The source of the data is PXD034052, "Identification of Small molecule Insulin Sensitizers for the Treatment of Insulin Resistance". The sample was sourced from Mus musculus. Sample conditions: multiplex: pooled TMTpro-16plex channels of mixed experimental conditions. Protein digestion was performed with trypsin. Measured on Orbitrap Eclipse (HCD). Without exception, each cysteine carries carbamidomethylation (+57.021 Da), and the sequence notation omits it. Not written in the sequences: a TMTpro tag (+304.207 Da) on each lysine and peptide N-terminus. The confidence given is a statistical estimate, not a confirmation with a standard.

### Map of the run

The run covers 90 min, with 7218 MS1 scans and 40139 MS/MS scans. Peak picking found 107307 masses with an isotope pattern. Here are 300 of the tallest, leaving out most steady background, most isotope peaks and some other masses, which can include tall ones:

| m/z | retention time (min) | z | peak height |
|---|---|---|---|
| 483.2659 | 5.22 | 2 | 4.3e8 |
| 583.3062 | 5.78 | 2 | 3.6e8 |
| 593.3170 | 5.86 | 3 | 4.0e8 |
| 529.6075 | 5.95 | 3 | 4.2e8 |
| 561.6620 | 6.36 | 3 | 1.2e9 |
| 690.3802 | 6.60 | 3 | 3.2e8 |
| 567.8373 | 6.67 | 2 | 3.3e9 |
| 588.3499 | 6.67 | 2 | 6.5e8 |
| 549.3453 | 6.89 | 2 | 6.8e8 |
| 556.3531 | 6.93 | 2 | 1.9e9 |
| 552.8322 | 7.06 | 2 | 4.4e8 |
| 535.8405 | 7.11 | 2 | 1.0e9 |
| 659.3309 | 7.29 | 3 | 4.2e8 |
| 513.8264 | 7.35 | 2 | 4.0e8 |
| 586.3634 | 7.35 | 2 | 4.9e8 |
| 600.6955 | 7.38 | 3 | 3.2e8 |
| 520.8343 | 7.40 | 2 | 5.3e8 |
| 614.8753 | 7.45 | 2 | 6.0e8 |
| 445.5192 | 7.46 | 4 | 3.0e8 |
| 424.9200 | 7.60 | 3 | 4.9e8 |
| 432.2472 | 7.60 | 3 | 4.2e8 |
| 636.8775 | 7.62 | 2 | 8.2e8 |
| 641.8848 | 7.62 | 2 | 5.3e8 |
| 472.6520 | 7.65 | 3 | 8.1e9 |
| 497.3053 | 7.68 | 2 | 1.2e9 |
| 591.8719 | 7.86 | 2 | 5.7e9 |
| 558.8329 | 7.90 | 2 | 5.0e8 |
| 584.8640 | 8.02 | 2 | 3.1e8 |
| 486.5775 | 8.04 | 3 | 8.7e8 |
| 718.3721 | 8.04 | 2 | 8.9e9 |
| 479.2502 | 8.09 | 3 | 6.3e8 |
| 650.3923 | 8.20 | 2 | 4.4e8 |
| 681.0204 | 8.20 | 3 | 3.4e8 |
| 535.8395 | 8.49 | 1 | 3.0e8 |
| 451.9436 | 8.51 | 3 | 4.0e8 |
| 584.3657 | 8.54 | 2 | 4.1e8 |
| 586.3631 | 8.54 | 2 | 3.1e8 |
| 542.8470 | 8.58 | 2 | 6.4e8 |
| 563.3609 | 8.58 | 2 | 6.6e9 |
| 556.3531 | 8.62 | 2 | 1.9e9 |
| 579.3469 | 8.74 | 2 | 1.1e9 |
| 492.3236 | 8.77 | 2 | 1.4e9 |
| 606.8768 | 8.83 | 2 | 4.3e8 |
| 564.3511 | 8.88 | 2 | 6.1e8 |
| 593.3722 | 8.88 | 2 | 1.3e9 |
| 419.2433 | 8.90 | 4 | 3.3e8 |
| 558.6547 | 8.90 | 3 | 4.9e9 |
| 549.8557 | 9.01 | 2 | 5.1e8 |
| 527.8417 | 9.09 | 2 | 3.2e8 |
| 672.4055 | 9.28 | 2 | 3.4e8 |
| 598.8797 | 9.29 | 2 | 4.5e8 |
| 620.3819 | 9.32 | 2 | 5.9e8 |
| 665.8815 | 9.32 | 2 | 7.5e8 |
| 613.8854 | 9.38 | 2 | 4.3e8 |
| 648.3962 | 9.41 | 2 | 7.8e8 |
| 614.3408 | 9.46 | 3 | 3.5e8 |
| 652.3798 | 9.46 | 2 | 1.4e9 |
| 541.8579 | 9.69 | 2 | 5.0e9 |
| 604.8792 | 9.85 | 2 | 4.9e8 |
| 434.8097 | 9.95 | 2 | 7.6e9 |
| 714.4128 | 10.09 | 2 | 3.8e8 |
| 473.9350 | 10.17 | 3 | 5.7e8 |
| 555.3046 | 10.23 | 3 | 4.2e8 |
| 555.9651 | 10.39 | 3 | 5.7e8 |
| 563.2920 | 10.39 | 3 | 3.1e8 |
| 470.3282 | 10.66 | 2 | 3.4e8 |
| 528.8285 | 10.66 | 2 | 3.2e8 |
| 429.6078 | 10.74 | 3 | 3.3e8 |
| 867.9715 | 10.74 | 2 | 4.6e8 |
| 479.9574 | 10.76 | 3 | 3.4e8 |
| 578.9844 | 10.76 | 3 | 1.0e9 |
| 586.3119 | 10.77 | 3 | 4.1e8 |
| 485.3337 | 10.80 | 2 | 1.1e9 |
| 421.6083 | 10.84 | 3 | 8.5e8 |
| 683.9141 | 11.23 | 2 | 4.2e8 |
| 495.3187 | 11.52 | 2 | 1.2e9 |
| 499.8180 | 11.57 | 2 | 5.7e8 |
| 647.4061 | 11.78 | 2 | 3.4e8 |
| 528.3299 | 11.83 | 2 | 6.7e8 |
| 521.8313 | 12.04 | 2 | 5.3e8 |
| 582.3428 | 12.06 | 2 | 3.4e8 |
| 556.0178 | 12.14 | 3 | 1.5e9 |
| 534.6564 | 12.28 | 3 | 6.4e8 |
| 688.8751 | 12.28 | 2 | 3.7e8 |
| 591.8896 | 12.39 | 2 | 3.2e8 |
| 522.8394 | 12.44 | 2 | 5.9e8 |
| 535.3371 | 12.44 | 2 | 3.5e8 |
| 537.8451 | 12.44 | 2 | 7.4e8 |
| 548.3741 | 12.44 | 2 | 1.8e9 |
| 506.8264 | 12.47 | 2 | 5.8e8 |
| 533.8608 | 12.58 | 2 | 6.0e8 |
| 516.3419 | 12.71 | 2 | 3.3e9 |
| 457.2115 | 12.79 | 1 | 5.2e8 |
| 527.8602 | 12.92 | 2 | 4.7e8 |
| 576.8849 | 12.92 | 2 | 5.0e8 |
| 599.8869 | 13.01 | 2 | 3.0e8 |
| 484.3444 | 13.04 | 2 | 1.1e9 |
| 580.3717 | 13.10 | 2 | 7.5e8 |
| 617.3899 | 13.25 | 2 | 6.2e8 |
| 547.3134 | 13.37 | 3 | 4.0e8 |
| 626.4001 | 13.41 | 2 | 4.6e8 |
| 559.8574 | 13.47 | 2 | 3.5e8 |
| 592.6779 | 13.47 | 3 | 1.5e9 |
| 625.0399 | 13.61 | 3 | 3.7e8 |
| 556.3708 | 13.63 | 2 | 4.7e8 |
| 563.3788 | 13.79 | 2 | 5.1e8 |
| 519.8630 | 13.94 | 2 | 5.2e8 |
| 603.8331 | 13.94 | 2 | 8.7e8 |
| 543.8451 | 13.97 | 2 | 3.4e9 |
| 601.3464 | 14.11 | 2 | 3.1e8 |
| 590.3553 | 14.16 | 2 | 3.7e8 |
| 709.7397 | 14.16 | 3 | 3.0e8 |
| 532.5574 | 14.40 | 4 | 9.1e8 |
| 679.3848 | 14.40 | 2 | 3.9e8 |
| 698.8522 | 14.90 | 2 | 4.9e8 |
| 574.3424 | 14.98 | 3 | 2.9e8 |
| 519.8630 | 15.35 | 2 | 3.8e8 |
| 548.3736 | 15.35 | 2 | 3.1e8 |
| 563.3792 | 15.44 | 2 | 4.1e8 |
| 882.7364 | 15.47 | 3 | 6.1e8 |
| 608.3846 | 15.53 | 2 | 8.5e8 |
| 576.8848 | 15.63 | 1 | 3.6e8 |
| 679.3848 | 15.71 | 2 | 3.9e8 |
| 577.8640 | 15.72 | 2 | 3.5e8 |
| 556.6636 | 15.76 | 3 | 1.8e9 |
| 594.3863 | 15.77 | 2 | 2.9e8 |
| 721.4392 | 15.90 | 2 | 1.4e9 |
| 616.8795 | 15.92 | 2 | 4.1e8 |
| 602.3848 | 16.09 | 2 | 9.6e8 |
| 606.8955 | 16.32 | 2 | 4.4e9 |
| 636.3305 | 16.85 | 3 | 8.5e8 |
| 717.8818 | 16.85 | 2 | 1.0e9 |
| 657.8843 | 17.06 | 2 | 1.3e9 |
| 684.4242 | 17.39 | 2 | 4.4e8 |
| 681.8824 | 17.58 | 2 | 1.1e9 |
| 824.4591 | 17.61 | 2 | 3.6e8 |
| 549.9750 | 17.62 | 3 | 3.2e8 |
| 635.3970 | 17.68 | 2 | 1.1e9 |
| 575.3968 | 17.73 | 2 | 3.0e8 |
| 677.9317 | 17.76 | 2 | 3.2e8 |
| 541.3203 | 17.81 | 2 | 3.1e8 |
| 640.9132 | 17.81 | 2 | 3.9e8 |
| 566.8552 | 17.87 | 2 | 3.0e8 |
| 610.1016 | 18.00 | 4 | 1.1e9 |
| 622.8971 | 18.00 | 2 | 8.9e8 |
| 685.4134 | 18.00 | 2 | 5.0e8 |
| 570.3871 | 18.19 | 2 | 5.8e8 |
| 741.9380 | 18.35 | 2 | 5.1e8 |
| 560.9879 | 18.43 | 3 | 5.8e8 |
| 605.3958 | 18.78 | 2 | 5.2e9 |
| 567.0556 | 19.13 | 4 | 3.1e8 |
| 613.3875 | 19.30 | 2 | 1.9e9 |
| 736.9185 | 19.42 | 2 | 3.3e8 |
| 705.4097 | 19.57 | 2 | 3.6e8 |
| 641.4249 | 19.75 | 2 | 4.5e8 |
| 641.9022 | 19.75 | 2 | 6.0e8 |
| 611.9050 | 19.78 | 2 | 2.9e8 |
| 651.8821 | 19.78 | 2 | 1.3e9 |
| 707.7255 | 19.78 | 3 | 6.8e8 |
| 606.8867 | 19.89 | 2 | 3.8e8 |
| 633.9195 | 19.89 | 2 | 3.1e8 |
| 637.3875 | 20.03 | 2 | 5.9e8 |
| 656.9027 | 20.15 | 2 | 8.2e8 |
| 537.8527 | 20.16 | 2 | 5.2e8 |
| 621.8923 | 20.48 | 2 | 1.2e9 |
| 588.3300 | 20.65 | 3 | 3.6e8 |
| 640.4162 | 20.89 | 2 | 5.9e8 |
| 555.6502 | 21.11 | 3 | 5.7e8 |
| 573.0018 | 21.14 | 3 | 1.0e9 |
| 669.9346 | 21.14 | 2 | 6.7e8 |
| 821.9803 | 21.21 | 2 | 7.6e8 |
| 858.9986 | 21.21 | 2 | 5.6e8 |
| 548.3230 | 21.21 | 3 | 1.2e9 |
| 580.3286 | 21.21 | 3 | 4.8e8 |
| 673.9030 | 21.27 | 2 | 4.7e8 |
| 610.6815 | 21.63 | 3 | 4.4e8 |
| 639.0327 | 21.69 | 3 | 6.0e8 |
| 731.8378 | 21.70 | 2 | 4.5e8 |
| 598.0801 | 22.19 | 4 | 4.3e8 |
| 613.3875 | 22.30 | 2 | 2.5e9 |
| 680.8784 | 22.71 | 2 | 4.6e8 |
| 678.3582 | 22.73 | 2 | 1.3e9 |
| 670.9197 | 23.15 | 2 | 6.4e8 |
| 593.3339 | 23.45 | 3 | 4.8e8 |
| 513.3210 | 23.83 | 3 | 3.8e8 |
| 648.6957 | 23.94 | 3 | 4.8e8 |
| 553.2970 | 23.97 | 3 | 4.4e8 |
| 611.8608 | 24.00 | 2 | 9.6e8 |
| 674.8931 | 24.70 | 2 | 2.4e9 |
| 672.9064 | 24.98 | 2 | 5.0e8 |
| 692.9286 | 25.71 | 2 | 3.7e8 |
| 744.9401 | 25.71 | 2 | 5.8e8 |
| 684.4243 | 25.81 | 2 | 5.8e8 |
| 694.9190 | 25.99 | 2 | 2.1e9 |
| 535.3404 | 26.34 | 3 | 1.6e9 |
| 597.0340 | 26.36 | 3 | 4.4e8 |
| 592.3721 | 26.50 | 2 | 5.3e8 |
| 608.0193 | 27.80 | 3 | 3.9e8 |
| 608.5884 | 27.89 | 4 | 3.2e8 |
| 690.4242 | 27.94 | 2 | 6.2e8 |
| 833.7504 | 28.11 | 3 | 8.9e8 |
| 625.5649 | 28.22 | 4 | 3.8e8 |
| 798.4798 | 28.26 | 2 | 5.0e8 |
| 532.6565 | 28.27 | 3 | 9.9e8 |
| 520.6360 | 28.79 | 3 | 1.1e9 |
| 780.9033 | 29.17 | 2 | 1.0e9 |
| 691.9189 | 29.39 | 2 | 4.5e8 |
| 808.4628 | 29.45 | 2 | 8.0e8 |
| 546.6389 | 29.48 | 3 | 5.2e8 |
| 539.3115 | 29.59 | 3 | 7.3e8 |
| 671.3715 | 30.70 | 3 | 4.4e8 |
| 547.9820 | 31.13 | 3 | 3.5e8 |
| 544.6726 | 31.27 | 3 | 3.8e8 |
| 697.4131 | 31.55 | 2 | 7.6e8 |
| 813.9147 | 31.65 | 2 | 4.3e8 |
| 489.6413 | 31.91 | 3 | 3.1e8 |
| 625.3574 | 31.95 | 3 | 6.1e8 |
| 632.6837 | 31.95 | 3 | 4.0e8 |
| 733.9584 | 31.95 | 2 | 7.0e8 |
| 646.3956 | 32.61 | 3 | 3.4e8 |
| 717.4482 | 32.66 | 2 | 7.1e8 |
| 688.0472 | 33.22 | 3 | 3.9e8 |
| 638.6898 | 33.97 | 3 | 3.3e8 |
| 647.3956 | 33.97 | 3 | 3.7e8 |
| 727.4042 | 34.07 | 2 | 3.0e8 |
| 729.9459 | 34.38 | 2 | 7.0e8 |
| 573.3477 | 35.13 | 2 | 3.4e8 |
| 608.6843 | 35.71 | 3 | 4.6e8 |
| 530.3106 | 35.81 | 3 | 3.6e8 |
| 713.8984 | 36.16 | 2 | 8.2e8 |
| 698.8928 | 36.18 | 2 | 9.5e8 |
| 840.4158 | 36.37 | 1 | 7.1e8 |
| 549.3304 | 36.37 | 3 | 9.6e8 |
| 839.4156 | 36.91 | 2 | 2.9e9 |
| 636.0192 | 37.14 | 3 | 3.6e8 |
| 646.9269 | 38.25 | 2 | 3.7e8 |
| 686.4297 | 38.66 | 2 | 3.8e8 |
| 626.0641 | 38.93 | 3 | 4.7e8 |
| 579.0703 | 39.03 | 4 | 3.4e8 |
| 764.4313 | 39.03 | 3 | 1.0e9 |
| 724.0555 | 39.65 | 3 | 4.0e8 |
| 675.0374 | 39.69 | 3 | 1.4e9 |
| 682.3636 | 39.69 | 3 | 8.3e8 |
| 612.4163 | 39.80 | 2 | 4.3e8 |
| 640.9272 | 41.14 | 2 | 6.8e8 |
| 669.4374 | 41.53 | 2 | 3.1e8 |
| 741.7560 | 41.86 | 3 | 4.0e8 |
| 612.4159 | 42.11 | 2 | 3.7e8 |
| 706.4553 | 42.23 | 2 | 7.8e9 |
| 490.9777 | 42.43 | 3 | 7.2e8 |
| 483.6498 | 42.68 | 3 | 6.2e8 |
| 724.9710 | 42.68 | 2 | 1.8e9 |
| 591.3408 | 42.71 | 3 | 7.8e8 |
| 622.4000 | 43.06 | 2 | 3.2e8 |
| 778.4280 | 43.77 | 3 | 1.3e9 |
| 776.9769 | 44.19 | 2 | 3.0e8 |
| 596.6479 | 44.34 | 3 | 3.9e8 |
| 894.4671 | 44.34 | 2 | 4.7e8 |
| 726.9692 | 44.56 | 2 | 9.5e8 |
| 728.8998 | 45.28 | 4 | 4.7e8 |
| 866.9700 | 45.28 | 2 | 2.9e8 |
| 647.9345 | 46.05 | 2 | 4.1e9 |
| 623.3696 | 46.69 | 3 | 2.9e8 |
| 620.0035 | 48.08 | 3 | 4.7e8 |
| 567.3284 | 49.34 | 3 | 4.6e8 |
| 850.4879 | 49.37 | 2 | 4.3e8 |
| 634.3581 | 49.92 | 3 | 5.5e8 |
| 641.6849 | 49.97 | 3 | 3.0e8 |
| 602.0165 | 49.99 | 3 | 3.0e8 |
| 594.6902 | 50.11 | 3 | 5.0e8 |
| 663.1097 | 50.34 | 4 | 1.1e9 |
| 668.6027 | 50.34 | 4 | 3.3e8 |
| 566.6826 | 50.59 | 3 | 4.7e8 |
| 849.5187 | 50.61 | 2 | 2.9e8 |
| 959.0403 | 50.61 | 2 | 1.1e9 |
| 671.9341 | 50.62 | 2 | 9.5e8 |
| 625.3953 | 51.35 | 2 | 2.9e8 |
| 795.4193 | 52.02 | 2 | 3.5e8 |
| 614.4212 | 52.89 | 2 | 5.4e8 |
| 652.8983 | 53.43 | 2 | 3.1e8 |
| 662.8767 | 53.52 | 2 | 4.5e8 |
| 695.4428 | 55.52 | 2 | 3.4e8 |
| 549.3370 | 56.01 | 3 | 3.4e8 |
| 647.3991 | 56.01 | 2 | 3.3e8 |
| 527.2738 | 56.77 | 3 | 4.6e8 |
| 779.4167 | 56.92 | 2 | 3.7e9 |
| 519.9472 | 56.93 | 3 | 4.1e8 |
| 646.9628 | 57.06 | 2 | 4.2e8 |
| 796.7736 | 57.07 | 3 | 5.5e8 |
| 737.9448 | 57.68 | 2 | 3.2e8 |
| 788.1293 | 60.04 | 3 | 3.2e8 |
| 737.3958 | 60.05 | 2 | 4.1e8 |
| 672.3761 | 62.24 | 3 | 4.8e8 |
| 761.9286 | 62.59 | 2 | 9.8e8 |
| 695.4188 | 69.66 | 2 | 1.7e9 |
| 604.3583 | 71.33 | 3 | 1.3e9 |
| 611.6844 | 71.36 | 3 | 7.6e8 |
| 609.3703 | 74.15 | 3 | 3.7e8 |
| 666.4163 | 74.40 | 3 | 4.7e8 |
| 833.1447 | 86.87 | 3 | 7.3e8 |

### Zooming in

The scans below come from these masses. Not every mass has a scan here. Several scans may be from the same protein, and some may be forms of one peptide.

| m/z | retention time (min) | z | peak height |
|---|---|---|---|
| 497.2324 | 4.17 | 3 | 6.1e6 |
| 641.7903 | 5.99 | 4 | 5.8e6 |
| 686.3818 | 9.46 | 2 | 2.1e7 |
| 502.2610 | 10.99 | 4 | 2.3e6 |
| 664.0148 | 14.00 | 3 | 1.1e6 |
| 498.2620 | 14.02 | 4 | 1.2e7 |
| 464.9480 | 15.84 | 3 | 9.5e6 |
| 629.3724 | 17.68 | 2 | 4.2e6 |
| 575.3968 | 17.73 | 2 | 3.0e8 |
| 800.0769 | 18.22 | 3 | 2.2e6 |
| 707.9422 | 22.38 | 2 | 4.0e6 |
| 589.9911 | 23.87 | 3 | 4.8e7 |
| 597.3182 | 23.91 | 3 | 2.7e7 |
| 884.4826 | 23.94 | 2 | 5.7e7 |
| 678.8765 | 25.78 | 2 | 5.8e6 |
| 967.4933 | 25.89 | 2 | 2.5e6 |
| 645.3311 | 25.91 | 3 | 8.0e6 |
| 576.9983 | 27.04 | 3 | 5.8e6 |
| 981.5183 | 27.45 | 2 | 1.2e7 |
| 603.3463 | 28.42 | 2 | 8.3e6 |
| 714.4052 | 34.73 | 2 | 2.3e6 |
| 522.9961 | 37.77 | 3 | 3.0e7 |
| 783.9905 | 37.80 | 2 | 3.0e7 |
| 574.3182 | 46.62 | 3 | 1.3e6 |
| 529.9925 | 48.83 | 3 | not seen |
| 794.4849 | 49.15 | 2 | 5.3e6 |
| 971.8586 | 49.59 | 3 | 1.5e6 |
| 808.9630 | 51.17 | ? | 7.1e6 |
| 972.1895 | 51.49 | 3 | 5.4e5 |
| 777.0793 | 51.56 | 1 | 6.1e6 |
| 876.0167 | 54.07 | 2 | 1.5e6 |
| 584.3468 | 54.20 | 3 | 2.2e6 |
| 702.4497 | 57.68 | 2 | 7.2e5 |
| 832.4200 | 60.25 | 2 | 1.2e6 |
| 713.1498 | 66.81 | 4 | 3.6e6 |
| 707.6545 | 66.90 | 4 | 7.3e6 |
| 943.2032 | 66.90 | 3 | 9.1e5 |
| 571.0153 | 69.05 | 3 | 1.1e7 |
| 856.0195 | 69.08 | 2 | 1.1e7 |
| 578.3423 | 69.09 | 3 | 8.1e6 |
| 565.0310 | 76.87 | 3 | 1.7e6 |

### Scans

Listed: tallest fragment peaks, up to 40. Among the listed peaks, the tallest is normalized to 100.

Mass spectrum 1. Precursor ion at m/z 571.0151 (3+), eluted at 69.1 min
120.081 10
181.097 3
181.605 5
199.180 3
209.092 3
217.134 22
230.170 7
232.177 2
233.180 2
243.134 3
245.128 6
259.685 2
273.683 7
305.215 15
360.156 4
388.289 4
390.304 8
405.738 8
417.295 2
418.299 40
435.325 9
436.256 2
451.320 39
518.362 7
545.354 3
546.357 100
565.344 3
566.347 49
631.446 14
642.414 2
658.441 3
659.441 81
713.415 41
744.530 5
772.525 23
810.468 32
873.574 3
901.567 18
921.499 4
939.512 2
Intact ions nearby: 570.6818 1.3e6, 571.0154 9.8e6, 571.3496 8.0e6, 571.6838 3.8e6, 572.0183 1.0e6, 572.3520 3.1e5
Proposed peptide: LQLLEPFDK
Confidence: 0.99
Ions assigned: 546.357 b2, 659.441 b3, 566.347 y2, 713.415 y3, 418.299 b1, 451.320 y1, 810.468 y4, 772.525 b4, 217.134 PF-CO internal, 901.567 b5, 305.215 intact tag, 631.446 a3, 120.081 imm(F), 390.304 a1, 405.738 y4++, 518.362 a2, 245.128 PF internal, 744.530 a4, 360.156 PFD internal, 921.499 y5-H2O, 873.574 a5, 565.344 parent-NH3+++, 243.134 LE internal, 642.414 b3-NH3, 939.512 y5

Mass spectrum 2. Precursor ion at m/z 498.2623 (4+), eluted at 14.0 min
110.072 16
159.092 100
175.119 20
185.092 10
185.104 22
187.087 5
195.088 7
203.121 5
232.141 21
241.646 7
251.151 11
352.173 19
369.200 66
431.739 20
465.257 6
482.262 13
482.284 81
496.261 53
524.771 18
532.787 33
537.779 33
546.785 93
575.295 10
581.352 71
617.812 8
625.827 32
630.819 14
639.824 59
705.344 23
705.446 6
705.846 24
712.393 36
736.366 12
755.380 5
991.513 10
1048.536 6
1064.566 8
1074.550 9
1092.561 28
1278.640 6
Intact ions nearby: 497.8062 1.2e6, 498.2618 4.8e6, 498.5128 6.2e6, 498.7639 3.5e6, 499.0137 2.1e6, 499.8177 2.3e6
Proposed peptide: RNSAEETWMVIHGR
Confidence: 0.99
Ions assigned: 159.092 imm(W), 546.785 b7++, 482.284 y4, 581.352 y5, 369.200 y3, 639.824 b8++, 496.261 b6++, 712.393 y6, 537.779 b7-H2O++, 1092.561 b7, 705.846 b9++ M+1, 705.344 b9++, 185.104 y3++, 232.141 y2, 431.739 b5++, 175.119 y1, 352.173 y3-NH3, 110.072 imm(H), 630.819 b8-H2O++, 251.151 IH internal, 991.513 b6, 1074.550 b7-H2O, 1064.566 a7, 195.088 HG internal, 241.646 y4++, 1278.640 b8, 465.257 y4-NH3

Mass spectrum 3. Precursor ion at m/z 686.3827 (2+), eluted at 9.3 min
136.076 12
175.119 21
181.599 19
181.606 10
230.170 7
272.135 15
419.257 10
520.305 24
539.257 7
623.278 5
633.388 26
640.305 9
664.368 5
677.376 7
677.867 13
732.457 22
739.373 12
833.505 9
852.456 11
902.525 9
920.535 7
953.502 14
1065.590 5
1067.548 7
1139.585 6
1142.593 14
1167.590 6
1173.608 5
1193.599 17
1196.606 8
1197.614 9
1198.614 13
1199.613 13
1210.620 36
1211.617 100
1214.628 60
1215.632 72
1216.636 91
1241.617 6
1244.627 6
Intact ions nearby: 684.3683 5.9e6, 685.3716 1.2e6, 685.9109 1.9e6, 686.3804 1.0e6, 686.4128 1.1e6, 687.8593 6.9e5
Proposed peptide: NTIVTSYNR
Confidence: 0.99
Ions assigned: 633.388 b3, 520.305 b2, 732.457 b4, 175.119 y1, 272.135 y2-NH3, 953.502 y8, 677.867 parent-NH3++, 739.373 y6, 136.076 imm(Y), 852.456 y7, 419.257 b1, 902.525 b6-H2O, 640.305 y5, 833.505 b5, 539.257 y4, 677.376 parent-H2O++, 920.535 b6, 623.278 y5-NH3, 1065.590 b7-H2O

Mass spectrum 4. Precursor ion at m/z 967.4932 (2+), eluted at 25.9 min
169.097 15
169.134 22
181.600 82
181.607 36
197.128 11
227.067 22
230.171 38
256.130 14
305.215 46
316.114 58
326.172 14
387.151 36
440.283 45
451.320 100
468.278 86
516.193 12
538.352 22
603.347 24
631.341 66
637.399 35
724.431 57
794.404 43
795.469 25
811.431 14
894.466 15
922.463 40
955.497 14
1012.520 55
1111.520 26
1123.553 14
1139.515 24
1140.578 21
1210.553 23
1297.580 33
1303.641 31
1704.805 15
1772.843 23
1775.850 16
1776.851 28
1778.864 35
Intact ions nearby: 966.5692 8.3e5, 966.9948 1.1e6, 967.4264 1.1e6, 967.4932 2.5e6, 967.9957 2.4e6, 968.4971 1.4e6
Proposed peptide: YYYQGCASWK
Confidence: 0.99
Ions assigned: 451.320 y1, 468.278 b1, 631.341 b2, 724.431 y3, 1012.520 y6, 305.215 intact tag, 440.283 a1, 794.404 b3, 922.463 b4, 637.399 y2, 1297.580 b8, 1303.641 y8, 1111.520 a6, 795.469 y4, 603.347 a2, 1139.515 b6, 1210.553 b7, 1140.578 y7, 894.466 a4, 955.497 y5, 1123.553 y7-NH3

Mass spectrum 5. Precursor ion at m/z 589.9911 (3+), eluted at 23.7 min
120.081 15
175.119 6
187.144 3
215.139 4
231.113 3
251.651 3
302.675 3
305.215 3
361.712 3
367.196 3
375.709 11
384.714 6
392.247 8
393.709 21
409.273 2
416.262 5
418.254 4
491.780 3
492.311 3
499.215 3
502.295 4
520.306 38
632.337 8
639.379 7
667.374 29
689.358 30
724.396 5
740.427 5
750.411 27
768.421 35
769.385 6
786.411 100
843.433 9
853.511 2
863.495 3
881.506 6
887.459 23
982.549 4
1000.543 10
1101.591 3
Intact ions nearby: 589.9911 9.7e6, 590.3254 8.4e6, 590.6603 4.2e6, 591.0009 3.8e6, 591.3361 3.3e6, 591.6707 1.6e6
Proposed peptide: SQFTITPGSEQIR
Confidence: 0.99
Ions assigned: 786.411 y7, 520.306 b2, 768.421 b4, 689.358 y6, 667.374 b3, 750.411 b4-H2O, 887.459 y8, 393.709 y7++, 120.081 imm(F), 1000.543 y9, 632.337 y5, 392.247 b1, 639.379 a3, 175.119 y1, 881.506 b5, 769.385 y7-NH3, 740.427 a4, 416.262 y3, 982.549 b6, 215.139 TI internal, 502.295 b2-H2O, 187.144 TI-CO internal, 499.215 PGSEQ internal, 863.495 b5-H2O, 1101.591 y10, 492.311 a2, 305.215 intact tag, 853.511 a5

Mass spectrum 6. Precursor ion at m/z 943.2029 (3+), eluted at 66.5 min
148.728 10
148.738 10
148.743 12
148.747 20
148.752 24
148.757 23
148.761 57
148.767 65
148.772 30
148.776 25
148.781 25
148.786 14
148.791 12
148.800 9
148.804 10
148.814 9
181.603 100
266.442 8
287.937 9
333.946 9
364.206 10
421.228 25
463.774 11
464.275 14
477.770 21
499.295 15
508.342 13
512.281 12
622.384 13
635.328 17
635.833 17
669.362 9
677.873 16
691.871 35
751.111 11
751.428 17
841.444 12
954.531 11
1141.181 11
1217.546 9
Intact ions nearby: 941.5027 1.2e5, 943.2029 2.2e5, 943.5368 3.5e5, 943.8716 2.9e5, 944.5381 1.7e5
Proposed peptide: GHLDNISNNLLIGAINIENGK
Confidence: 0.90
Ions assigned: 691.871 b10++, 421.228 b5++, 477.770 b6++, 635.833 b9++ M+1, 635.328 b9++, 751.428 y4, 499.295 b2, 508.342 y2, 622.384 y3, 841.444 b5, 512.281 b7-H2O++, 954.531 b6, 364.206 b4++

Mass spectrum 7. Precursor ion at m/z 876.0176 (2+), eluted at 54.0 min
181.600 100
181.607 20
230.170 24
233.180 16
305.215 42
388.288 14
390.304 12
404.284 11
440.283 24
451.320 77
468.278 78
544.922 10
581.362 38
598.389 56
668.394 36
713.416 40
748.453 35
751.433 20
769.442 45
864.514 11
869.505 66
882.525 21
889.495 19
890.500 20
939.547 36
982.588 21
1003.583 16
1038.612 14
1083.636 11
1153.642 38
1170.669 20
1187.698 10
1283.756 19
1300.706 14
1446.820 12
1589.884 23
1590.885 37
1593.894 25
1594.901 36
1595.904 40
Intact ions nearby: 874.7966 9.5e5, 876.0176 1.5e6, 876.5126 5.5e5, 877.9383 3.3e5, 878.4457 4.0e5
Proposed peptide: YISTIGVDFK
Confidence: 0.99
Ions assigned: 468.278 b1, 451.320 y1, 869.505 y5, 598.389 y2, 769.442 b4, 305.215 intact tag, 713.416 y3, 581.362 b2, 1153.642 b8, 939.547 b6, 668.394 b3, 440.283 a1, 882.525 b5, 982.588 y6, 1170.669 y8, 751.433 b4-H2O, 1283.756 y9, 1038.612 b7, 1300.706 b9, 1083.636 y7, 864.514 b5-H2O

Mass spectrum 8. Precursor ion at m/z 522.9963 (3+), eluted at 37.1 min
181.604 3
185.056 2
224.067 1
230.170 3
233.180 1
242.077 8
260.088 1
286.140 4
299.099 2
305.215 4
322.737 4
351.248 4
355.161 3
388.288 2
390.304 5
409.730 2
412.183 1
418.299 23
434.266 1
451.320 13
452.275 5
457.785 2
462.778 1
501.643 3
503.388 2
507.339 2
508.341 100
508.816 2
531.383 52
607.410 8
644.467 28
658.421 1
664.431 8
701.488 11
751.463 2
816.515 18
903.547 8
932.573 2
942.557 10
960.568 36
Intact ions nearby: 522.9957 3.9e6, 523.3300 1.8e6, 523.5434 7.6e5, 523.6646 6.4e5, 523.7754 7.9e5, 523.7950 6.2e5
Proposed peptide: LLIGDSGVGK
Confidence: 0.60
Also possible: IILGDSGVGK (confidence 0.25); LIIGDSGVGK (confidence 0.10)
Ions assigned for the leading candidate: 508.341 y2, 531.383 b2, 960.568 b7, 644.467 b3, 418.299 b1, 816.515 b5, 451.320 y1, 701.488 b4, 942.557 b7-H2O, 607.410 y3, 242.077 GDS-H2O internal, 664.431 y4, 903.547 b6, 390.304 a1, 286.140 IGD internal, 305.215 intact tag, 503.388 a2, 932.573 a7, 751.463 y5, 260.088 GDS internal

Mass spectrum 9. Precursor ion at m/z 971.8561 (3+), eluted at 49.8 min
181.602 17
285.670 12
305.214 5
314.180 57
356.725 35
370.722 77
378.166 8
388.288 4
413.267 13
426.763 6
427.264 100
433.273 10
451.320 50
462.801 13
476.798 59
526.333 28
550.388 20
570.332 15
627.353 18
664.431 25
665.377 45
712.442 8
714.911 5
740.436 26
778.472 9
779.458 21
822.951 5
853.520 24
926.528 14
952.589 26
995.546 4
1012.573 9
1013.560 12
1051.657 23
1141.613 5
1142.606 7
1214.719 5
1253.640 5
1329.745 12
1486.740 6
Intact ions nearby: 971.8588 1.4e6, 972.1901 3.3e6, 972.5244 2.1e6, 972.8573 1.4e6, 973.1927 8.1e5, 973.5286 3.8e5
Proposed peptide: GAHGIIVVYDVTDQESFNNVK
Confidence: 0.99
Ions assigned: 427.264 b6++, 370.722 b5++, 476.798 b7++, 314.180 b4++, 451.320 y1, 665.377 b10++, 526.333 b8++, 740.436 b5, 952.589 b7, 664.431 y3, 853.520 b6, 1051.657 b8, 550.388 y2, 627.353 b4, 570.332 b3, 1329.745 b10, 285.670 b3++, 433.273 b2, 1012.573 y6, 778.472 y4, 378.166 VYD internal, 712.442 a5, 305.214 intact tag, 1141.613 y7, 714.911 b11++, 822.951 b13++, 1214.719 b9, 995.546 y6-NH3

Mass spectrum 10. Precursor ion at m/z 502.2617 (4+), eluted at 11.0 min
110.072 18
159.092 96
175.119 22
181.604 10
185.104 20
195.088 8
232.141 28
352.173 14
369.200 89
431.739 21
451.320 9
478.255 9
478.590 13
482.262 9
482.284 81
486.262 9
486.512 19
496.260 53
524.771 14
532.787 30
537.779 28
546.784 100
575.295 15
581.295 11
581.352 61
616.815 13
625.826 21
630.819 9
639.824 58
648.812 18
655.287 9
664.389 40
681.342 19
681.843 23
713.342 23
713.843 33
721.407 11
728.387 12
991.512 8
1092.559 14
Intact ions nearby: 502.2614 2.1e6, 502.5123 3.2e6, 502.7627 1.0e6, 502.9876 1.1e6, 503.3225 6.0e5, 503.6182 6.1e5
Relative to scan 2, the neutral mass is about 16.00 Da heavier. Recurring here: that scan's b7++, b8++, y1, y2, y3, y3++, y4 and y5. Moved by the same mass, divided by the ion's charge: that scan's b9++ to 713.342, y6 to 728.387.
Proposed peptide: RNSAEETWM[Oxidation]VIHGR
Confidence: 0.99
Ions assigned: 546.784 b7++, 159.092 imm(W), 369.200 y3, 482.284 y4, 581.352 y5, 639.824 b8++, 496.260 b6++, 664.389 y6-CH4SO, 713.843 b9++ M+1, 232.141 y2, 537.779 b7-H2O++, 713.342 b9++, 175.119 y1, 431.739 b5++, 185.104 y3++, 486.512 parent-CH4SO++++ M+1, 110.072 imm(H), 1092.559 b7, 352.173 y3-NH3, 728.387 y6, 486.262 parent-CH4SO++++, 630.819 b8-H2O++, 195.088 HG internal, 991.512 b6

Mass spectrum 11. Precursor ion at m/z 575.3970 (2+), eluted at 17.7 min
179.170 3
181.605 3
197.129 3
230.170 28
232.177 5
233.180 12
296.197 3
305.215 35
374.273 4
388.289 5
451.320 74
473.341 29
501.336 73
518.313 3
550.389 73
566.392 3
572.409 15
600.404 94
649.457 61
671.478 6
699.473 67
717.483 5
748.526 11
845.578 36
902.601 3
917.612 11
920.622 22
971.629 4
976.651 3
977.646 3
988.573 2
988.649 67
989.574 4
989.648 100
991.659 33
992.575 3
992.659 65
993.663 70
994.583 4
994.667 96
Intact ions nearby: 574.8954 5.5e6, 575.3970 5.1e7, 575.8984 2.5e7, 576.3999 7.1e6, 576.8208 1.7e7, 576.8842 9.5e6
Proposed peptide: none found

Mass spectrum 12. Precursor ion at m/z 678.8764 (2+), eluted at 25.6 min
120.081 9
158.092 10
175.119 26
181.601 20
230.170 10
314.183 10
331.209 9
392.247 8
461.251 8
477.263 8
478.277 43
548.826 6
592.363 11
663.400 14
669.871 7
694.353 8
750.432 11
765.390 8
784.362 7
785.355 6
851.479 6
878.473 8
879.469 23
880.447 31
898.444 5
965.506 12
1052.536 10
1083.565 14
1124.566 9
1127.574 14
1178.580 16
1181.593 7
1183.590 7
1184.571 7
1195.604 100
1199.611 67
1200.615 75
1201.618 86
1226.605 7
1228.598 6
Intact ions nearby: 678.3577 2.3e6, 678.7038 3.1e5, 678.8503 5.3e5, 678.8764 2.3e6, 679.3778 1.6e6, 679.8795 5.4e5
Proposed peptide: SSIASEFGVR
Confidence: 0.99
Ions assigned: 478.277 y4, 175.119 y1, 879.469 b6, 1083.565 b8, 663.400 b4, 965.506 y9, 592.363 b3, 750.432 b5, 158.092 y1-NH3, 314.183 y3-NH3, 120.081 imm(F), 331.209 y3, 765.390 y7, 878.473 y8, 461.251 y4-NH3, 694.353 y6, 392.247 b1, 669.871 parent-H2O++, 851.479 a6

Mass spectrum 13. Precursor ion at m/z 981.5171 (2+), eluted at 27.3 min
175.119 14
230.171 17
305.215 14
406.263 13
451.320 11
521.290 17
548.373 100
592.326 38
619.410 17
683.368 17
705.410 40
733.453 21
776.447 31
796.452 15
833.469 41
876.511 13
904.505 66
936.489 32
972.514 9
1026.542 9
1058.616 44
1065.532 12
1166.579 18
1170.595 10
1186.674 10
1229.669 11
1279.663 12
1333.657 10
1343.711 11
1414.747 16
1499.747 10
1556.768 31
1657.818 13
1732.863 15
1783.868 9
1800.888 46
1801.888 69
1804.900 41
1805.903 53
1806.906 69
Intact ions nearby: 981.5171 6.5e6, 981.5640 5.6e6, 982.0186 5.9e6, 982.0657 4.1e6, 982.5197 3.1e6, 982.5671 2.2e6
Proposed peptide: TGGYLTESGYVNLQR
Confidence: 0.99
Ions assigned: 936.489 y8, 1556.768 y14, 1166.579 y10, 683.368 b4, 796.452 b5, 305.215 intact tag, 175.119 y1, 406.263 b1, 1279.663 y11, 1065.532 y9, 1499.747 y13, 1170.595 b9, 1333.657 b10, 1026.542 b7, 972.514 parent-H2O++

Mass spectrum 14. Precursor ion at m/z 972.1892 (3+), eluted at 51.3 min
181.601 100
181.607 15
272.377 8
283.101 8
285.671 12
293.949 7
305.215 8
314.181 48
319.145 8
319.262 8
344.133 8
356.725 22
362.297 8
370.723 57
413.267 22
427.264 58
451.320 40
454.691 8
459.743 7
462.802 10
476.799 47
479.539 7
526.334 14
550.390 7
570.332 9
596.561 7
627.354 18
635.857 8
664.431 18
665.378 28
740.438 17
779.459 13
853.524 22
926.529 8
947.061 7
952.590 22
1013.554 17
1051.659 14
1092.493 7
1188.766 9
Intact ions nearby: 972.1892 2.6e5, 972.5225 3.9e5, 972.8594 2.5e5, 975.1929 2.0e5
Compared with scan 9, the neutral mass is about 1.00 Da heavier. Recurring here: that scan's b7, b7++, b8, b8++, b10++, y1, y2 and y3. Moved by the same mass: that scan's y4 to 779.459, y6 to 1013.554.
Proposed peptide: GAHGIIVVYDVTDQESFN[Deamidated]NVK
Confidence: 0.98
Ions assigned: 427.264 b6++, 370.723 b5++, 314.181 b4++, 476.799 b7++, 451.320 y1, 665.378 b10++, 952.590 b7, 853.524 b6, 627.354 b4, 664.431 y3, 740.438 b5, 1013.554 y6, 526.334 b8++, 1051.659 b8, 779.459 y4, 285.671 b3++, 570.332 b3, 926.529 y5, 305.215 intact tag, 550.390 y2

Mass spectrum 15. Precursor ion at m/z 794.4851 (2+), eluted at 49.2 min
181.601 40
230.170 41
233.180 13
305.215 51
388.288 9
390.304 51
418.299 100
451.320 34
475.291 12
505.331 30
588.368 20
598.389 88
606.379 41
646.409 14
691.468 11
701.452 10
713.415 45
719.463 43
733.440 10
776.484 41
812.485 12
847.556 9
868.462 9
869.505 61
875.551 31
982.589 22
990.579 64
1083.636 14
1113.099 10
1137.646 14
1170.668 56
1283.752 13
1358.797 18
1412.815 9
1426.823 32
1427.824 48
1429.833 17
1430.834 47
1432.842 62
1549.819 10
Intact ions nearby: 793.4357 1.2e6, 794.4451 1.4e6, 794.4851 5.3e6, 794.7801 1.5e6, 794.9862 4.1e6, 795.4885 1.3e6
Compared with scan 7, the neutral mass is about 163.07 Da lighter. Recurring here: scan 7's y1, y2, y3, y5, y6, y7 and y8. Moved by the same mass: that scan's b2 to 418.299 (b1 here), b3 to 505.331 (b2 here), b4 to 606.379 (b3 here), b5 to 719.463 (b4 here), b6 to 776.484 (b5 here).
Proposed peptide: ISTIGVDFK
Confidence: 0.99
Ions assigned: 418.299 b1, 598.389 y2, 990.579 b7, 869.505 y5, 1170.668 y8, 390.304 a1, 305.215 intact tag, 713.415 y3, 719.463 b4, 606.379 b3, 776.484 b5, 451.320 y1, 875.551 b6, 505.331 b2, 982.589 y6, 588.368 b3-H2O, 1137.646 b8, 1083.636 y7, 812.485 y4, 691.468 a4, 701.452 b4-H2O, 847.556 a6

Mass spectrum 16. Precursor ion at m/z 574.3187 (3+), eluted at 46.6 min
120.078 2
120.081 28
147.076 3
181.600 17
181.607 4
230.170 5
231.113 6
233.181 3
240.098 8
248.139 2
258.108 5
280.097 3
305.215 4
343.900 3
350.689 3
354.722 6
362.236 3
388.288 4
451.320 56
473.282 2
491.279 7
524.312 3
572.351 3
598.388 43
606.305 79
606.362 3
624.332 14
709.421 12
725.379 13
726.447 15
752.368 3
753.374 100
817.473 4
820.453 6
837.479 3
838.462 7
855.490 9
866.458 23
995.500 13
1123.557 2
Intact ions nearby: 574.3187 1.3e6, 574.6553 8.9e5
Proposed peptide: GEDFIEQFK
Confidence: 0.99
Ions assigned: 753.374 b4, 606.305 b3, 451.320 y1, 598.388 y2, 120.081 imm(F), 866.458 b5, 726.447 y3, 725.379 a4, 995.500 b6, 709.421 y3-NH3, 855.490 y4, 240.098 EQ-H2O internal, 491.279 b2, 838.462 y4-NH3, 258.108 EQ internal, 305.215 intact tag, 837.479 y4-H2O, 362.236 b1, 1123.557 b7

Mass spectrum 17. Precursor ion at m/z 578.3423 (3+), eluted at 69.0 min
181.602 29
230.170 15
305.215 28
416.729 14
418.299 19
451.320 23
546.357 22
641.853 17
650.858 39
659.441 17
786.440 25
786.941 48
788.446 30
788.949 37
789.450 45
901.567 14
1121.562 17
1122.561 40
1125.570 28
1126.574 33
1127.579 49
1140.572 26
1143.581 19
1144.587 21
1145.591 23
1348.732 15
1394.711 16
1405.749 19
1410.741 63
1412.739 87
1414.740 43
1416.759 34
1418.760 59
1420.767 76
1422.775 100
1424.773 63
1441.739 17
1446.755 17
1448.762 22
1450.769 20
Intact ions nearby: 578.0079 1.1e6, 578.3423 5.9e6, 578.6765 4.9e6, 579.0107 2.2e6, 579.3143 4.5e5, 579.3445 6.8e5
Proposed peptide: unassigned

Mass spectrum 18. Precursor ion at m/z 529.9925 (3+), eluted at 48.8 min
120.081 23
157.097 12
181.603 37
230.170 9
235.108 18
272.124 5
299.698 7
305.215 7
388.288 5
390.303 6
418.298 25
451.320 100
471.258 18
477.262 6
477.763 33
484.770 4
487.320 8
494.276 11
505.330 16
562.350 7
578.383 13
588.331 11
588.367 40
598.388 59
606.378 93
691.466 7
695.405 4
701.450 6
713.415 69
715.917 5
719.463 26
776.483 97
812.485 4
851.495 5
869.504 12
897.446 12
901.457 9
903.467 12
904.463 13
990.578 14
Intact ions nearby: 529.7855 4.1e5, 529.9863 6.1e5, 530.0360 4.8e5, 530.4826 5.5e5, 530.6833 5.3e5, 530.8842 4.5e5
Same neutral mass as scan 15, at another charge and at about the same time. The peaks in common include that scan's b4, b5, b7, y1, y2, y3, y4 and y5.
Proposed peptide: ISTIGVDFK
Confidence: 0.99
Ions assigned: 451.320 y1, 776.483 b5, 606.378 b3, 713.415 y3, 598.388 y2, 588.367 b3-H2O, 719.463 b4, 418.298 b1, 120.081 imm(F), 505.330 b2, 990.578 b7, 578.383 a3, 869.504 y5, 157.097 GV internal, 487.320 b2-H2O, 691.466 a4, 299.698 y2++, 305.215 intact tag, 390.303 a1, 701.450 b4-H2O, 272.124 GVD internal, 851.495 y5-H2O, 695.405 y3-H2O, 812.485 y4

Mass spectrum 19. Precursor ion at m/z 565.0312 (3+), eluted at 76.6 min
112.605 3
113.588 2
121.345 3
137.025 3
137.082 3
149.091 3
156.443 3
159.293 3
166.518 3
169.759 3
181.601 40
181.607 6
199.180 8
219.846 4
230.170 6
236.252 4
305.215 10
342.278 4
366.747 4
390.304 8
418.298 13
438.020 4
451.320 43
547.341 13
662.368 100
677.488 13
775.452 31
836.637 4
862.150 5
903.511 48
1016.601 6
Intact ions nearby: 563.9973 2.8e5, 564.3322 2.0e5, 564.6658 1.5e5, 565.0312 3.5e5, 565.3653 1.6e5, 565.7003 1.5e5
Proposed peptide: LEDLQILIK
Confidence: 0.99
Ions assigned: 662.368 b3, 903.511 b5, 451.320 y1, 775.452 b4, 677.488 y3, 547.341 b2, 418.298 b1, 305.215 intact tag, 390.304 a1, 1016.601 b6

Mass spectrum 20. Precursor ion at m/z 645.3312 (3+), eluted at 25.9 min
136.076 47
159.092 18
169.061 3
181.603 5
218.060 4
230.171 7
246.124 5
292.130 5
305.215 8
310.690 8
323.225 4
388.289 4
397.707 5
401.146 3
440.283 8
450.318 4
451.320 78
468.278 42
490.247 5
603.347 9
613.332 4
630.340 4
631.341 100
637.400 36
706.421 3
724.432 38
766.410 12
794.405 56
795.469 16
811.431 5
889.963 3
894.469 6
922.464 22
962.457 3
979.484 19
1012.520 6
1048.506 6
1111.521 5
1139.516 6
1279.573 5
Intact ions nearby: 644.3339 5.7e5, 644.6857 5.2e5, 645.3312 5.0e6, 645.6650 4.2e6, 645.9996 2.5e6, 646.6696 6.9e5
Same neutral mass as scan 4, in a different charge state and at about the same time. Recurring here: that scan's b3, b4, b6, y1, y2, y3, y4 and y6.
Proposed peptide: YYYQGCASWK
Confidence: 0.99
Ions assigned: 631.341 b2, 451.320 y1, 794.405 b3, 136.076 imm(Y), 468.278 b1, 724.432 y3, 637.400 y2, 922.464 b4, 979.484 b5, 159.092 imm(W), 795.469 y4, 766.410 a3, 603.347 a2, 440.283 a1, 305.215 intact tag, 310.690 y2-NH3++, 894.469 a4, 1012.520 y6, 1139.516 b6, 292.130 YQ internal, 1279.573 b8-H2O, 1111.521 a6, 218.060 GC internal, 613.332 b2-H2O, 962.457 b5-NH3, 706.421 y3-H2O

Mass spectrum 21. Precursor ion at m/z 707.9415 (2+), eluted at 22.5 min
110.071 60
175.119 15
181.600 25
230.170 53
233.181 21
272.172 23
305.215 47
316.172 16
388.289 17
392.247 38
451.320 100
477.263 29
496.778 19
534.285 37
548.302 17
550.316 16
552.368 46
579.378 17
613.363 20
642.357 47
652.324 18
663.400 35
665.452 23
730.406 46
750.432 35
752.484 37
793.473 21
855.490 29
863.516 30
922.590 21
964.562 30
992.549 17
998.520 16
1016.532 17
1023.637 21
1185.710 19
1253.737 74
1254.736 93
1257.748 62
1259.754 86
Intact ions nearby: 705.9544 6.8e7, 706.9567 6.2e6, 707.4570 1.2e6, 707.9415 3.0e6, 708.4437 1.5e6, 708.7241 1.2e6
Proposed peptide: STGLSLTK
Confidence: 0.99
Ions assigned: 451.320 y1, 305.215 intact tag, 552.368 y2, 392.247 b1, 752.484 y4, 663.400 b4, 750.432 b5, 863.516 b6, 964.562 b7, 665.452 y3, 1023.637 y7, 922.590 y6, 550.316 b3

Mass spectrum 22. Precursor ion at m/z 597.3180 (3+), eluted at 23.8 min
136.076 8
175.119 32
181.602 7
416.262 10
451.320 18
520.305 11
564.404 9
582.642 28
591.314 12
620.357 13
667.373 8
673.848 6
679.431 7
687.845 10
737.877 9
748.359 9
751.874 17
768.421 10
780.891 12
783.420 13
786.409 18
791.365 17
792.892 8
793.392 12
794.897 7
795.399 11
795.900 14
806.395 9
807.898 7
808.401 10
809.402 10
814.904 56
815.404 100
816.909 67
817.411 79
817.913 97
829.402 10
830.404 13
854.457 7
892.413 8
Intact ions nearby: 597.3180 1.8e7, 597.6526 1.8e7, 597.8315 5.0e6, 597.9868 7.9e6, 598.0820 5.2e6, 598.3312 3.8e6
Proposed peptide: SQFTITPGSEQIR with a sodium ion in place of a proton (+21.982 Da) (unlocalised)
Confidence: 0.40
Ions assigned: 175.119 y1, 791.365 y7-NH3, 591.314 parent-H2O+++, 520.305 b2, 768.421 b4, 416.262 y3, 667.373 b3, 892.413 y8-NH3

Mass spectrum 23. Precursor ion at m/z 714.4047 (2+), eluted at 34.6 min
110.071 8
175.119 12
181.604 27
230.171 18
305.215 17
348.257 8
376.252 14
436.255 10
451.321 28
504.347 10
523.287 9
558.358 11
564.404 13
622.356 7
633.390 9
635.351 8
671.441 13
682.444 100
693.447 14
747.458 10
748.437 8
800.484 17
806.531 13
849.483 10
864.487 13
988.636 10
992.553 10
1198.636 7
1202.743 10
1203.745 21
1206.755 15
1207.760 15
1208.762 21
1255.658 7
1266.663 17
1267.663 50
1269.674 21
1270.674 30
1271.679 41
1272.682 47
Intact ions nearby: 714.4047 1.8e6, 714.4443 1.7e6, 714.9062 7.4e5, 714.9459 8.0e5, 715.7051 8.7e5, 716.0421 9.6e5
Proposed peptide: MQALTYLQR
Confidence: 0.90
Ions assigned: 305.215 intact tag, 864.487 y7, 175.119 y1, 849.483 b5, 992.553 y8, 436.255 b1, 635.351 b3, 748.437 b4

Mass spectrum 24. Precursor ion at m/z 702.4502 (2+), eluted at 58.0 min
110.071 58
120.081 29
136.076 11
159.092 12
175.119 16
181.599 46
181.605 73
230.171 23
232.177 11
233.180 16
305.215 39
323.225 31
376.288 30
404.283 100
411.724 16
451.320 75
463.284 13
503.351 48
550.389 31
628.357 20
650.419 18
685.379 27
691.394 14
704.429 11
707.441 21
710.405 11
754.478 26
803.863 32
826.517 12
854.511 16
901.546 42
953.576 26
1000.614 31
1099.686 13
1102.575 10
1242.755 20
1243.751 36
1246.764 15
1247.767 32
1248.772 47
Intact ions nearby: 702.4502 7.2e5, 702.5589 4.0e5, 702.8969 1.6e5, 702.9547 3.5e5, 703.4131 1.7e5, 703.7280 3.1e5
Proposed peptide: VVFGFVK
Confidence: 0.99
Ions assigned: 404.283 b1, 451.320 y1, 503.351 b2, 901.546 y5, 305.215 intact tag, 550.389 y2, 1000.614 y6, 376.288 a1, 120.081 imm(F), 953.576 b6, 754.478 y4, 707.441 b4, 650.419 b3, 854.511 b5, 826.517 a5

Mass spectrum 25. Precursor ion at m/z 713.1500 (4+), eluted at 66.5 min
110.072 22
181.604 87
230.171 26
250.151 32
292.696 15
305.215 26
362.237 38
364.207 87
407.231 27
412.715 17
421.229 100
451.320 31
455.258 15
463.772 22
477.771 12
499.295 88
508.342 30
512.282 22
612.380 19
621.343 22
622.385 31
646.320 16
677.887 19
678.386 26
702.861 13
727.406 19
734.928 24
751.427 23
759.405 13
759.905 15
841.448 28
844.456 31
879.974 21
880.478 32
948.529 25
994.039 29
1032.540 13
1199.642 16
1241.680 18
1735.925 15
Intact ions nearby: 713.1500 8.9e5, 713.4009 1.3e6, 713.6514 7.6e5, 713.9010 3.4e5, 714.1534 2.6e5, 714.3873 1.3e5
Proposed peptide: unidentified

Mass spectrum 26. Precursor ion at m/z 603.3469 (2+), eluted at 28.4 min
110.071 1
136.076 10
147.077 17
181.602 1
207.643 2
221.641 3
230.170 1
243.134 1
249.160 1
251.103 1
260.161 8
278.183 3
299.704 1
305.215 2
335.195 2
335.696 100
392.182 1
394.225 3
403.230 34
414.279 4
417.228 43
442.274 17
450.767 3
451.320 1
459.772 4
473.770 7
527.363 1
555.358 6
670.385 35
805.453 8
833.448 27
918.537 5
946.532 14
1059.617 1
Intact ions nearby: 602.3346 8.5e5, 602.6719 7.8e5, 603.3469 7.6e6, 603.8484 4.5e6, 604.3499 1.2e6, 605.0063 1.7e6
Proposed peptide: HLDYLIQ
Confidence: 0.99
Ions assigned: 417.228 b4++, 670.385 b3, 833.448 b4, 442.274 b1, 147.077 y1, 946.532 b5, 136.076 imm(Y), 260.161 y2, 805.453 a4, 473.770 b5++, 555.358 b2, 918.537 a5, 414.279 a1, 305.215 intact tag, 392.182 LDY internal, 110.071 imm(H), 1059.617 b6, 243.134 y2-NH3, 527.363 a2

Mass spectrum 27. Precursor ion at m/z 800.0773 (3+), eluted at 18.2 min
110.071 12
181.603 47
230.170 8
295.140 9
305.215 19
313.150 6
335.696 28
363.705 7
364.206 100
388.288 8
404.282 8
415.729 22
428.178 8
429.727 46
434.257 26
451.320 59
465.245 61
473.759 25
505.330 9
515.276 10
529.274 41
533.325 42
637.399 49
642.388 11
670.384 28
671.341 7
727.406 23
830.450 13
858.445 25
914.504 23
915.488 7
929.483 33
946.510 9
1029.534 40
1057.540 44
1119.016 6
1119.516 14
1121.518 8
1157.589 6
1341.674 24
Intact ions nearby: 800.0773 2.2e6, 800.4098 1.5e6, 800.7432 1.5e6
Proposed peptide: EVHGMAQPSQN[Deamidated]NYWK
Confidence: 0.85
Also possible: EVHGMAQPSQNN[Deamidated]YWK (confidence 0.10)
Ions assigned for the leading candidate: 364.206 b4++, 465.245 b6++, 451.320 y1, 637.399 y2, 429.727 b5++, 1057.540 b7, 533.325 b2, 529.274 b7++, 1029.534 y5, 929.483 b6, 335.696 b3++, 670.384 b3, 434.257 b1, 858.445 b5, 1341.674 y8, 914.504 y4, 727.406 b4, 305.215 intact tag, 830.450 a5, 110.071 imm(H), 642.388 a3, 505.330 a2, 295.140 QPS-H2O internal, 428.178 PSQN[Deamidated] internal, 671.341 y8++, 1157.589 y6, 313.150 QPS internal

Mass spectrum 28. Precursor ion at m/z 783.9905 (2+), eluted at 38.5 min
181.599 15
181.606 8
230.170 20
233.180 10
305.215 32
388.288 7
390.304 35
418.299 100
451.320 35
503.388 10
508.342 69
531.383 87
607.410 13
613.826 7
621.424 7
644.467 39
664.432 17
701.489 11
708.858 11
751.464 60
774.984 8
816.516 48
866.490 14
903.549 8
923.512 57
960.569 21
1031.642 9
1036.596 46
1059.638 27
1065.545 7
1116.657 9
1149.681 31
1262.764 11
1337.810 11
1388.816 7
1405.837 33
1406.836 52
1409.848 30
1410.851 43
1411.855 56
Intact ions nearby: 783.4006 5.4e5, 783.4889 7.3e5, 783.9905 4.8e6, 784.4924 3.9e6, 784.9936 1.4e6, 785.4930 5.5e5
Proposed peptide: LLIGDSGVGK
Confidence: 0.60
Also possible: IILGDSGVGK (confidence 0.25); LIIGDSGVGK (confidence 0.10)
Ions assigned for the leading candidate: 418.299 b1, 531.383 b2, 508.342 y2, 751.464 y5, 923.512 y7, 816.516 b5, 1036.596 y8, 644.467 b3, 451.320 y1, 390.304 a1, 305.215 intact tag, 1149.681 y9, 1059.638 b8, 960.569 b7, 664.432 y4, 866.490 y6, 607.410 y3, 701.489 b4, 503.388 a2, 1116.657 b9, 1031.642 a8, 903.549 b6, 774.984 parent-H2O++

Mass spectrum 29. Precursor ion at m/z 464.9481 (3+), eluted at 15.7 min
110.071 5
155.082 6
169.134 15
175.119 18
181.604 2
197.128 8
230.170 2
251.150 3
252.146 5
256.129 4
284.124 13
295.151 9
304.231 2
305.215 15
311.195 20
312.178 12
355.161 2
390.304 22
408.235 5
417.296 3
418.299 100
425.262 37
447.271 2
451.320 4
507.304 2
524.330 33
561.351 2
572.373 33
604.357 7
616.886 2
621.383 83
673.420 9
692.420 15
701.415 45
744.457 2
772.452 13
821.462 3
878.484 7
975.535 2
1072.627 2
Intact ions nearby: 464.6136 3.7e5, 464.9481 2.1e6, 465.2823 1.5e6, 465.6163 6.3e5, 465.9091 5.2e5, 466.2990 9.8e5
Proposed peptide: LPGEAPVIHR
Confidence: 0.99
Ions assigned: 418.299 b1, 621.383 y5, 701.415 b4, 425.262 y3, 572.373 b3, 524.330 y4, 390.304 a1, 311.195 y5++, 175.119 y1, 169.134 PV-CO internal, 305.215 intact tag, 692.420 y6, 284.124 PGE internal, 772.452 b5, 312.178 y2, 673.420 a4, 295.151 y2-NH3, 197.128 PV internal, 878.484 y8, 604.357 y5-NH3, 155.082 PG internal, 110.071 imm(H), 408.235 y3-NH3, 821.462 y7, 251.150 IH internal, 447.271 PVIH internal, 355.161 PGEA internal, 975.535 y9, 507.304 y4-NH3, 744.457 a5

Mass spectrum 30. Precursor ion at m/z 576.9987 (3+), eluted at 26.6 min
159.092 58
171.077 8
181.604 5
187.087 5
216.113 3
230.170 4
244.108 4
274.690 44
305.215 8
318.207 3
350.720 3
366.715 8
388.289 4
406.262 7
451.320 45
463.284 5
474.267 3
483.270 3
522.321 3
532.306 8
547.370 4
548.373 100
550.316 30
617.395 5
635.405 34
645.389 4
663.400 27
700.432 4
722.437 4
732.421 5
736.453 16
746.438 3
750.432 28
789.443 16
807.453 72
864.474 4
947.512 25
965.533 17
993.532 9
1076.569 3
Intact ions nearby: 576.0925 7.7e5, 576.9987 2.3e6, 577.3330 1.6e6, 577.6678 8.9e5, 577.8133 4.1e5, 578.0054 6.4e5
Proposed peptide: TGSLSGWTSPK
Confidence: 0.99
Ions assigned: 548.373 y2, 807.453 b6, 159.092 imm(W), 451.320 y1, 274.690 y2++, 635.405 y3, 550.316 b3, 750.432 b5, 663.400 b4, 965.533 a7, 789.443 b6-H2O, 736.453 y4, 993.532 b7, 532.306 b3-H2O, 305.215 intact tag, 406.262 b1, 463.284 b2, 617.395 y3-H2O, 732.421 b5-H2O, 722.437 a5, 645.389 b4-H2O, 244.108 GW internal, 216.113 GW-CO internal, 522.321 a3, 1076.569 b8-H2O, 318.207 y3++

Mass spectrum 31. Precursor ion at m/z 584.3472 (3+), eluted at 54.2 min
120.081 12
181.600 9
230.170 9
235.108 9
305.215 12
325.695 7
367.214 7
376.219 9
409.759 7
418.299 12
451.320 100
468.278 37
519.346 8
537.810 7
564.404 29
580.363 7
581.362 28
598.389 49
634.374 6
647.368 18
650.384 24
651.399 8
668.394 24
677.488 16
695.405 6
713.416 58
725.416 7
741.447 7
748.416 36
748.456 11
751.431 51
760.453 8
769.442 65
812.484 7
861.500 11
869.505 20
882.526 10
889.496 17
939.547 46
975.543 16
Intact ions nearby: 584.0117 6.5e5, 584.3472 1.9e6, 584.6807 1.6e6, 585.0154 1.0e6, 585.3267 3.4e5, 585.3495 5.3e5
Same neutral mass as scan 7, in a different charge state and at about the same time. Shared peaks include that scan's b3, b4, b5, b6, y1, y2, y3 and y5.
Proposed peptide: YISTIGVDFK
Confidence: 0.99
Ions assigned: 451.320 y1, 769.442 b4, 713.416 y3, 751.431 b4-H2O, 598.389 y2, 939.547 b6, 468.278 b1, 581.362 b2, 668.394 b3, 650.384 b3-H2O, 869.505 y5, 120.081 imm(F), 305.215 intact tag, 882.526 b5, 812.484 y4, 741.447 a4, 695.405 y3-H2O

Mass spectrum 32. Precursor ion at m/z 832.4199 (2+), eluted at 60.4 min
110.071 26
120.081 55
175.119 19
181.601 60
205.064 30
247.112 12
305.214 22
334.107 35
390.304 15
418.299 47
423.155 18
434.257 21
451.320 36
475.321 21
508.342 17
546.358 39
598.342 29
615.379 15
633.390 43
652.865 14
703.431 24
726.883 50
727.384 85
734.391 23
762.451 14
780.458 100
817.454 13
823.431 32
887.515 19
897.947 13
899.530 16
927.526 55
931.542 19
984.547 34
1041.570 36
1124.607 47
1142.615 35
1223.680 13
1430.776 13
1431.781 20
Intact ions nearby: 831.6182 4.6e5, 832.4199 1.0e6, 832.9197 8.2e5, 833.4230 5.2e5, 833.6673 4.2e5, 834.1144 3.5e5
Proposed peptide: LQSFFGGTVM[Oxidation]GEA
Confidence: 0.99
Ions assigned: 780.458 b4, 927.526 b5, 120.081 imm(F), 1124.607 b8-H2O, 418.299 b1, 633.390 b3, 546.358 b2, 1041.570 b7, 1142.615 b8, 334.107 M[Oxidation]GE internal, 984.547 b6, 205.064 M[Oxidation]G internal, 305.214 intact tag, 423.155 y4, 899.530 a5, 615.379 b3-H2O, 390.304 a1, 762.451 b4-H2O, 1223.680 b9-H2O, 247.112 VM[Oxidation] internal

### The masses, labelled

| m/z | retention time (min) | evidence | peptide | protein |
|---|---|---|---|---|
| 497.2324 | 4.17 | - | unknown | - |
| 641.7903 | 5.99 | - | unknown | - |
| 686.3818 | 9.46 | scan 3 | NTIVTSYNR | Aco2 |
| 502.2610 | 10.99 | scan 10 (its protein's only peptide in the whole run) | RNSAEETWM[Oxidation]VIHGR | Cyb5b (rests on one peptide) |
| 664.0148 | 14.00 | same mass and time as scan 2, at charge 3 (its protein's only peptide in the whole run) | RNSAEETWMVIHGR | Cyb5b (rests on one peptide) |
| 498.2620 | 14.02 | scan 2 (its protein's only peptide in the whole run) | RNSAEETWMVIHGR | Cyb5b (rests on one peptide) |
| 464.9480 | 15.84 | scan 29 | LPGEAPVIHR | Gbf1 |
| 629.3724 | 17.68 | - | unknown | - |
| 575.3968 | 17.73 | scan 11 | unknown | - |
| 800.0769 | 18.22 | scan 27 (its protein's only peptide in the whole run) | EVHGMAQPSQN[Deamidated]NYWK (site uncertain) | Sdf2 (rests on one peptide) |
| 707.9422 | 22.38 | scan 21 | STGLSLTK | Picalm |
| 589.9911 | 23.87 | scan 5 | SQFTITPGSEQIR | Aco2 |
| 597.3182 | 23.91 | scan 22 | SQFTITPGSEQIR with a sodium ion in place of a proton (+21.982 Da) (unlocalised) (only a guess) | Aco2, if the peptide is right |
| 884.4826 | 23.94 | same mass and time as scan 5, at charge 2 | SQFTITPGSEQIR | Aco2 |
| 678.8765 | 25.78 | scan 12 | SSIASEFGVR | Tmx3 |
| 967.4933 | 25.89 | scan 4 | YYYQGCASWK | Xrn2 |
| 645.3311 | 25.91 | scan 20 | YYYQGCASWK | Xrn2 |
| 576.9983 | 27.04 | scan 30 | TGSLSGWTSPK | Aco2 |
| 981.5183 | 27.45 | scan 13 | TGGYLTESGYVNLQR | Xrn2 |
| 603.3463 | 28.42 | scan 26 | HLDYLIQ | Picalm (or a close relative) |
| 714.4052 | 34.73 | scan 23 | MQALTYLQR | Gbf1 |
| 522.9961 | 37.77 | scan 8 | LLIGDSGVGK (I or L uncertain) | Rab1a (or a close relative) |
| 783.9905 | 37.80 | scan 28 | LLIGDSGVGK (I or L uncertain) | Rab1a (or a close relative) |
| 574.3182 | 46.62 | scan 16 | GEDFIEQFK | Hspa12a |
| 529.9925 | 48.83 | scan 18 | ISTIGVDFK | Rab1a (or a close relative) |
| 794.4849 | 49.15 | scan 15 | ISTIGVDFK | Rab1a (or a close relative) |
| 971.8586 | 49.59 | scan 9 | GAHGIIVVYDVTDQESFNNVK | Rab1a |
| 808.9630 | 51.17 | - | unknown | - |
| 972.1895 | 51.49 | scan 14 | GAHGIIVVYDVTDQESFN[Deamidated]NVK | Rab1a |
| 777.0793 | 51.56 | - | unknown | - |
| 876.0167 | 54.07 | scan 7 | YISTIGVDFK | Rab1a (or a close relative) |
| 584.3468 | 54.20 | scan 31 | YISTIGVDFK | Rab1a (or a close relative) |
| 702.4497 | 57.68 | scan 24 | VVFGFVK | Ranbp2 |
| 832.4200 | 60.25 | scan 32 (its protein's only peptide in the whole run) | LQSFFGGTVM[Oxidation]GEA | Itga3 (rests on one peptide) |
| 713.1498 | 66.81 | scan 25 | unknown | - |
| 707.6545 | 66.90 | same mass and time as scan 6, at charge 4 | GHLDNISNNLLIGAINIENGK | Aco2 |
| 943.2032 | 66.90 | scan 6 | GHLDNISNNLLIGAINIENGK | Aco2 |
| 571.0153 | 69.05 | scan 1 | LQLLEPFDK | Aco2 |
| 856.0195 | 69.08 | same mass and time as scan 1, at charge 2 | LQLLEPFDK | Aco2 |
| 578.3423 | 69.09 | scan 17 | unknown | - |
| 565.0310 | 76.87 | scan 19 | LEDLQILIK | Aco2 |

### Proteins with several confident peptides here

- Scans 1, 3, 5, 6, 19 and 30: 6 peptides of Aconitate hydratase, mitochondrial (Aco2, Q99KI0). These scans cover residues 235-245, 412-424, 466-474, 565-573, 579-587 and 608-628 of its 780 residues. Scan 22 may belong here too.
- Scans 4, 13 and 20: 2 peptides of 5'-3' exoribonuclease 2 (Xrn2, Q9DBR1). These scans cover residues 374-388 and 552-561 of its 951 residues.
- Scans 7, 8, 9, 14, 15, 18, 28 and 31: 4 peptides of Ras-related protein Rab-1A (Rab1a, P62821). These scans cover residues 15-24, 40-49 and 83-103 of its 205 residues. 3 of the peptides could also come from a close relative.
- Scans 21 and 26: 2 peptides of Phosphatidylinositol-binding clathrin assembly protein (Picalm, Q7M6Y3). These scans cover residues 41-47 and 311-318 of its 660 residues. 1 of the peptides could also come from a close relative.
- Scans 23 and 29: 2 peptides of Golgi-specific brefeldin A-resistance guanine nucleotide exchange factor 1 (Gbf1, Q6DFZ1). These scans cover residues 791-800 and 1564-1572 of its 1861 residues.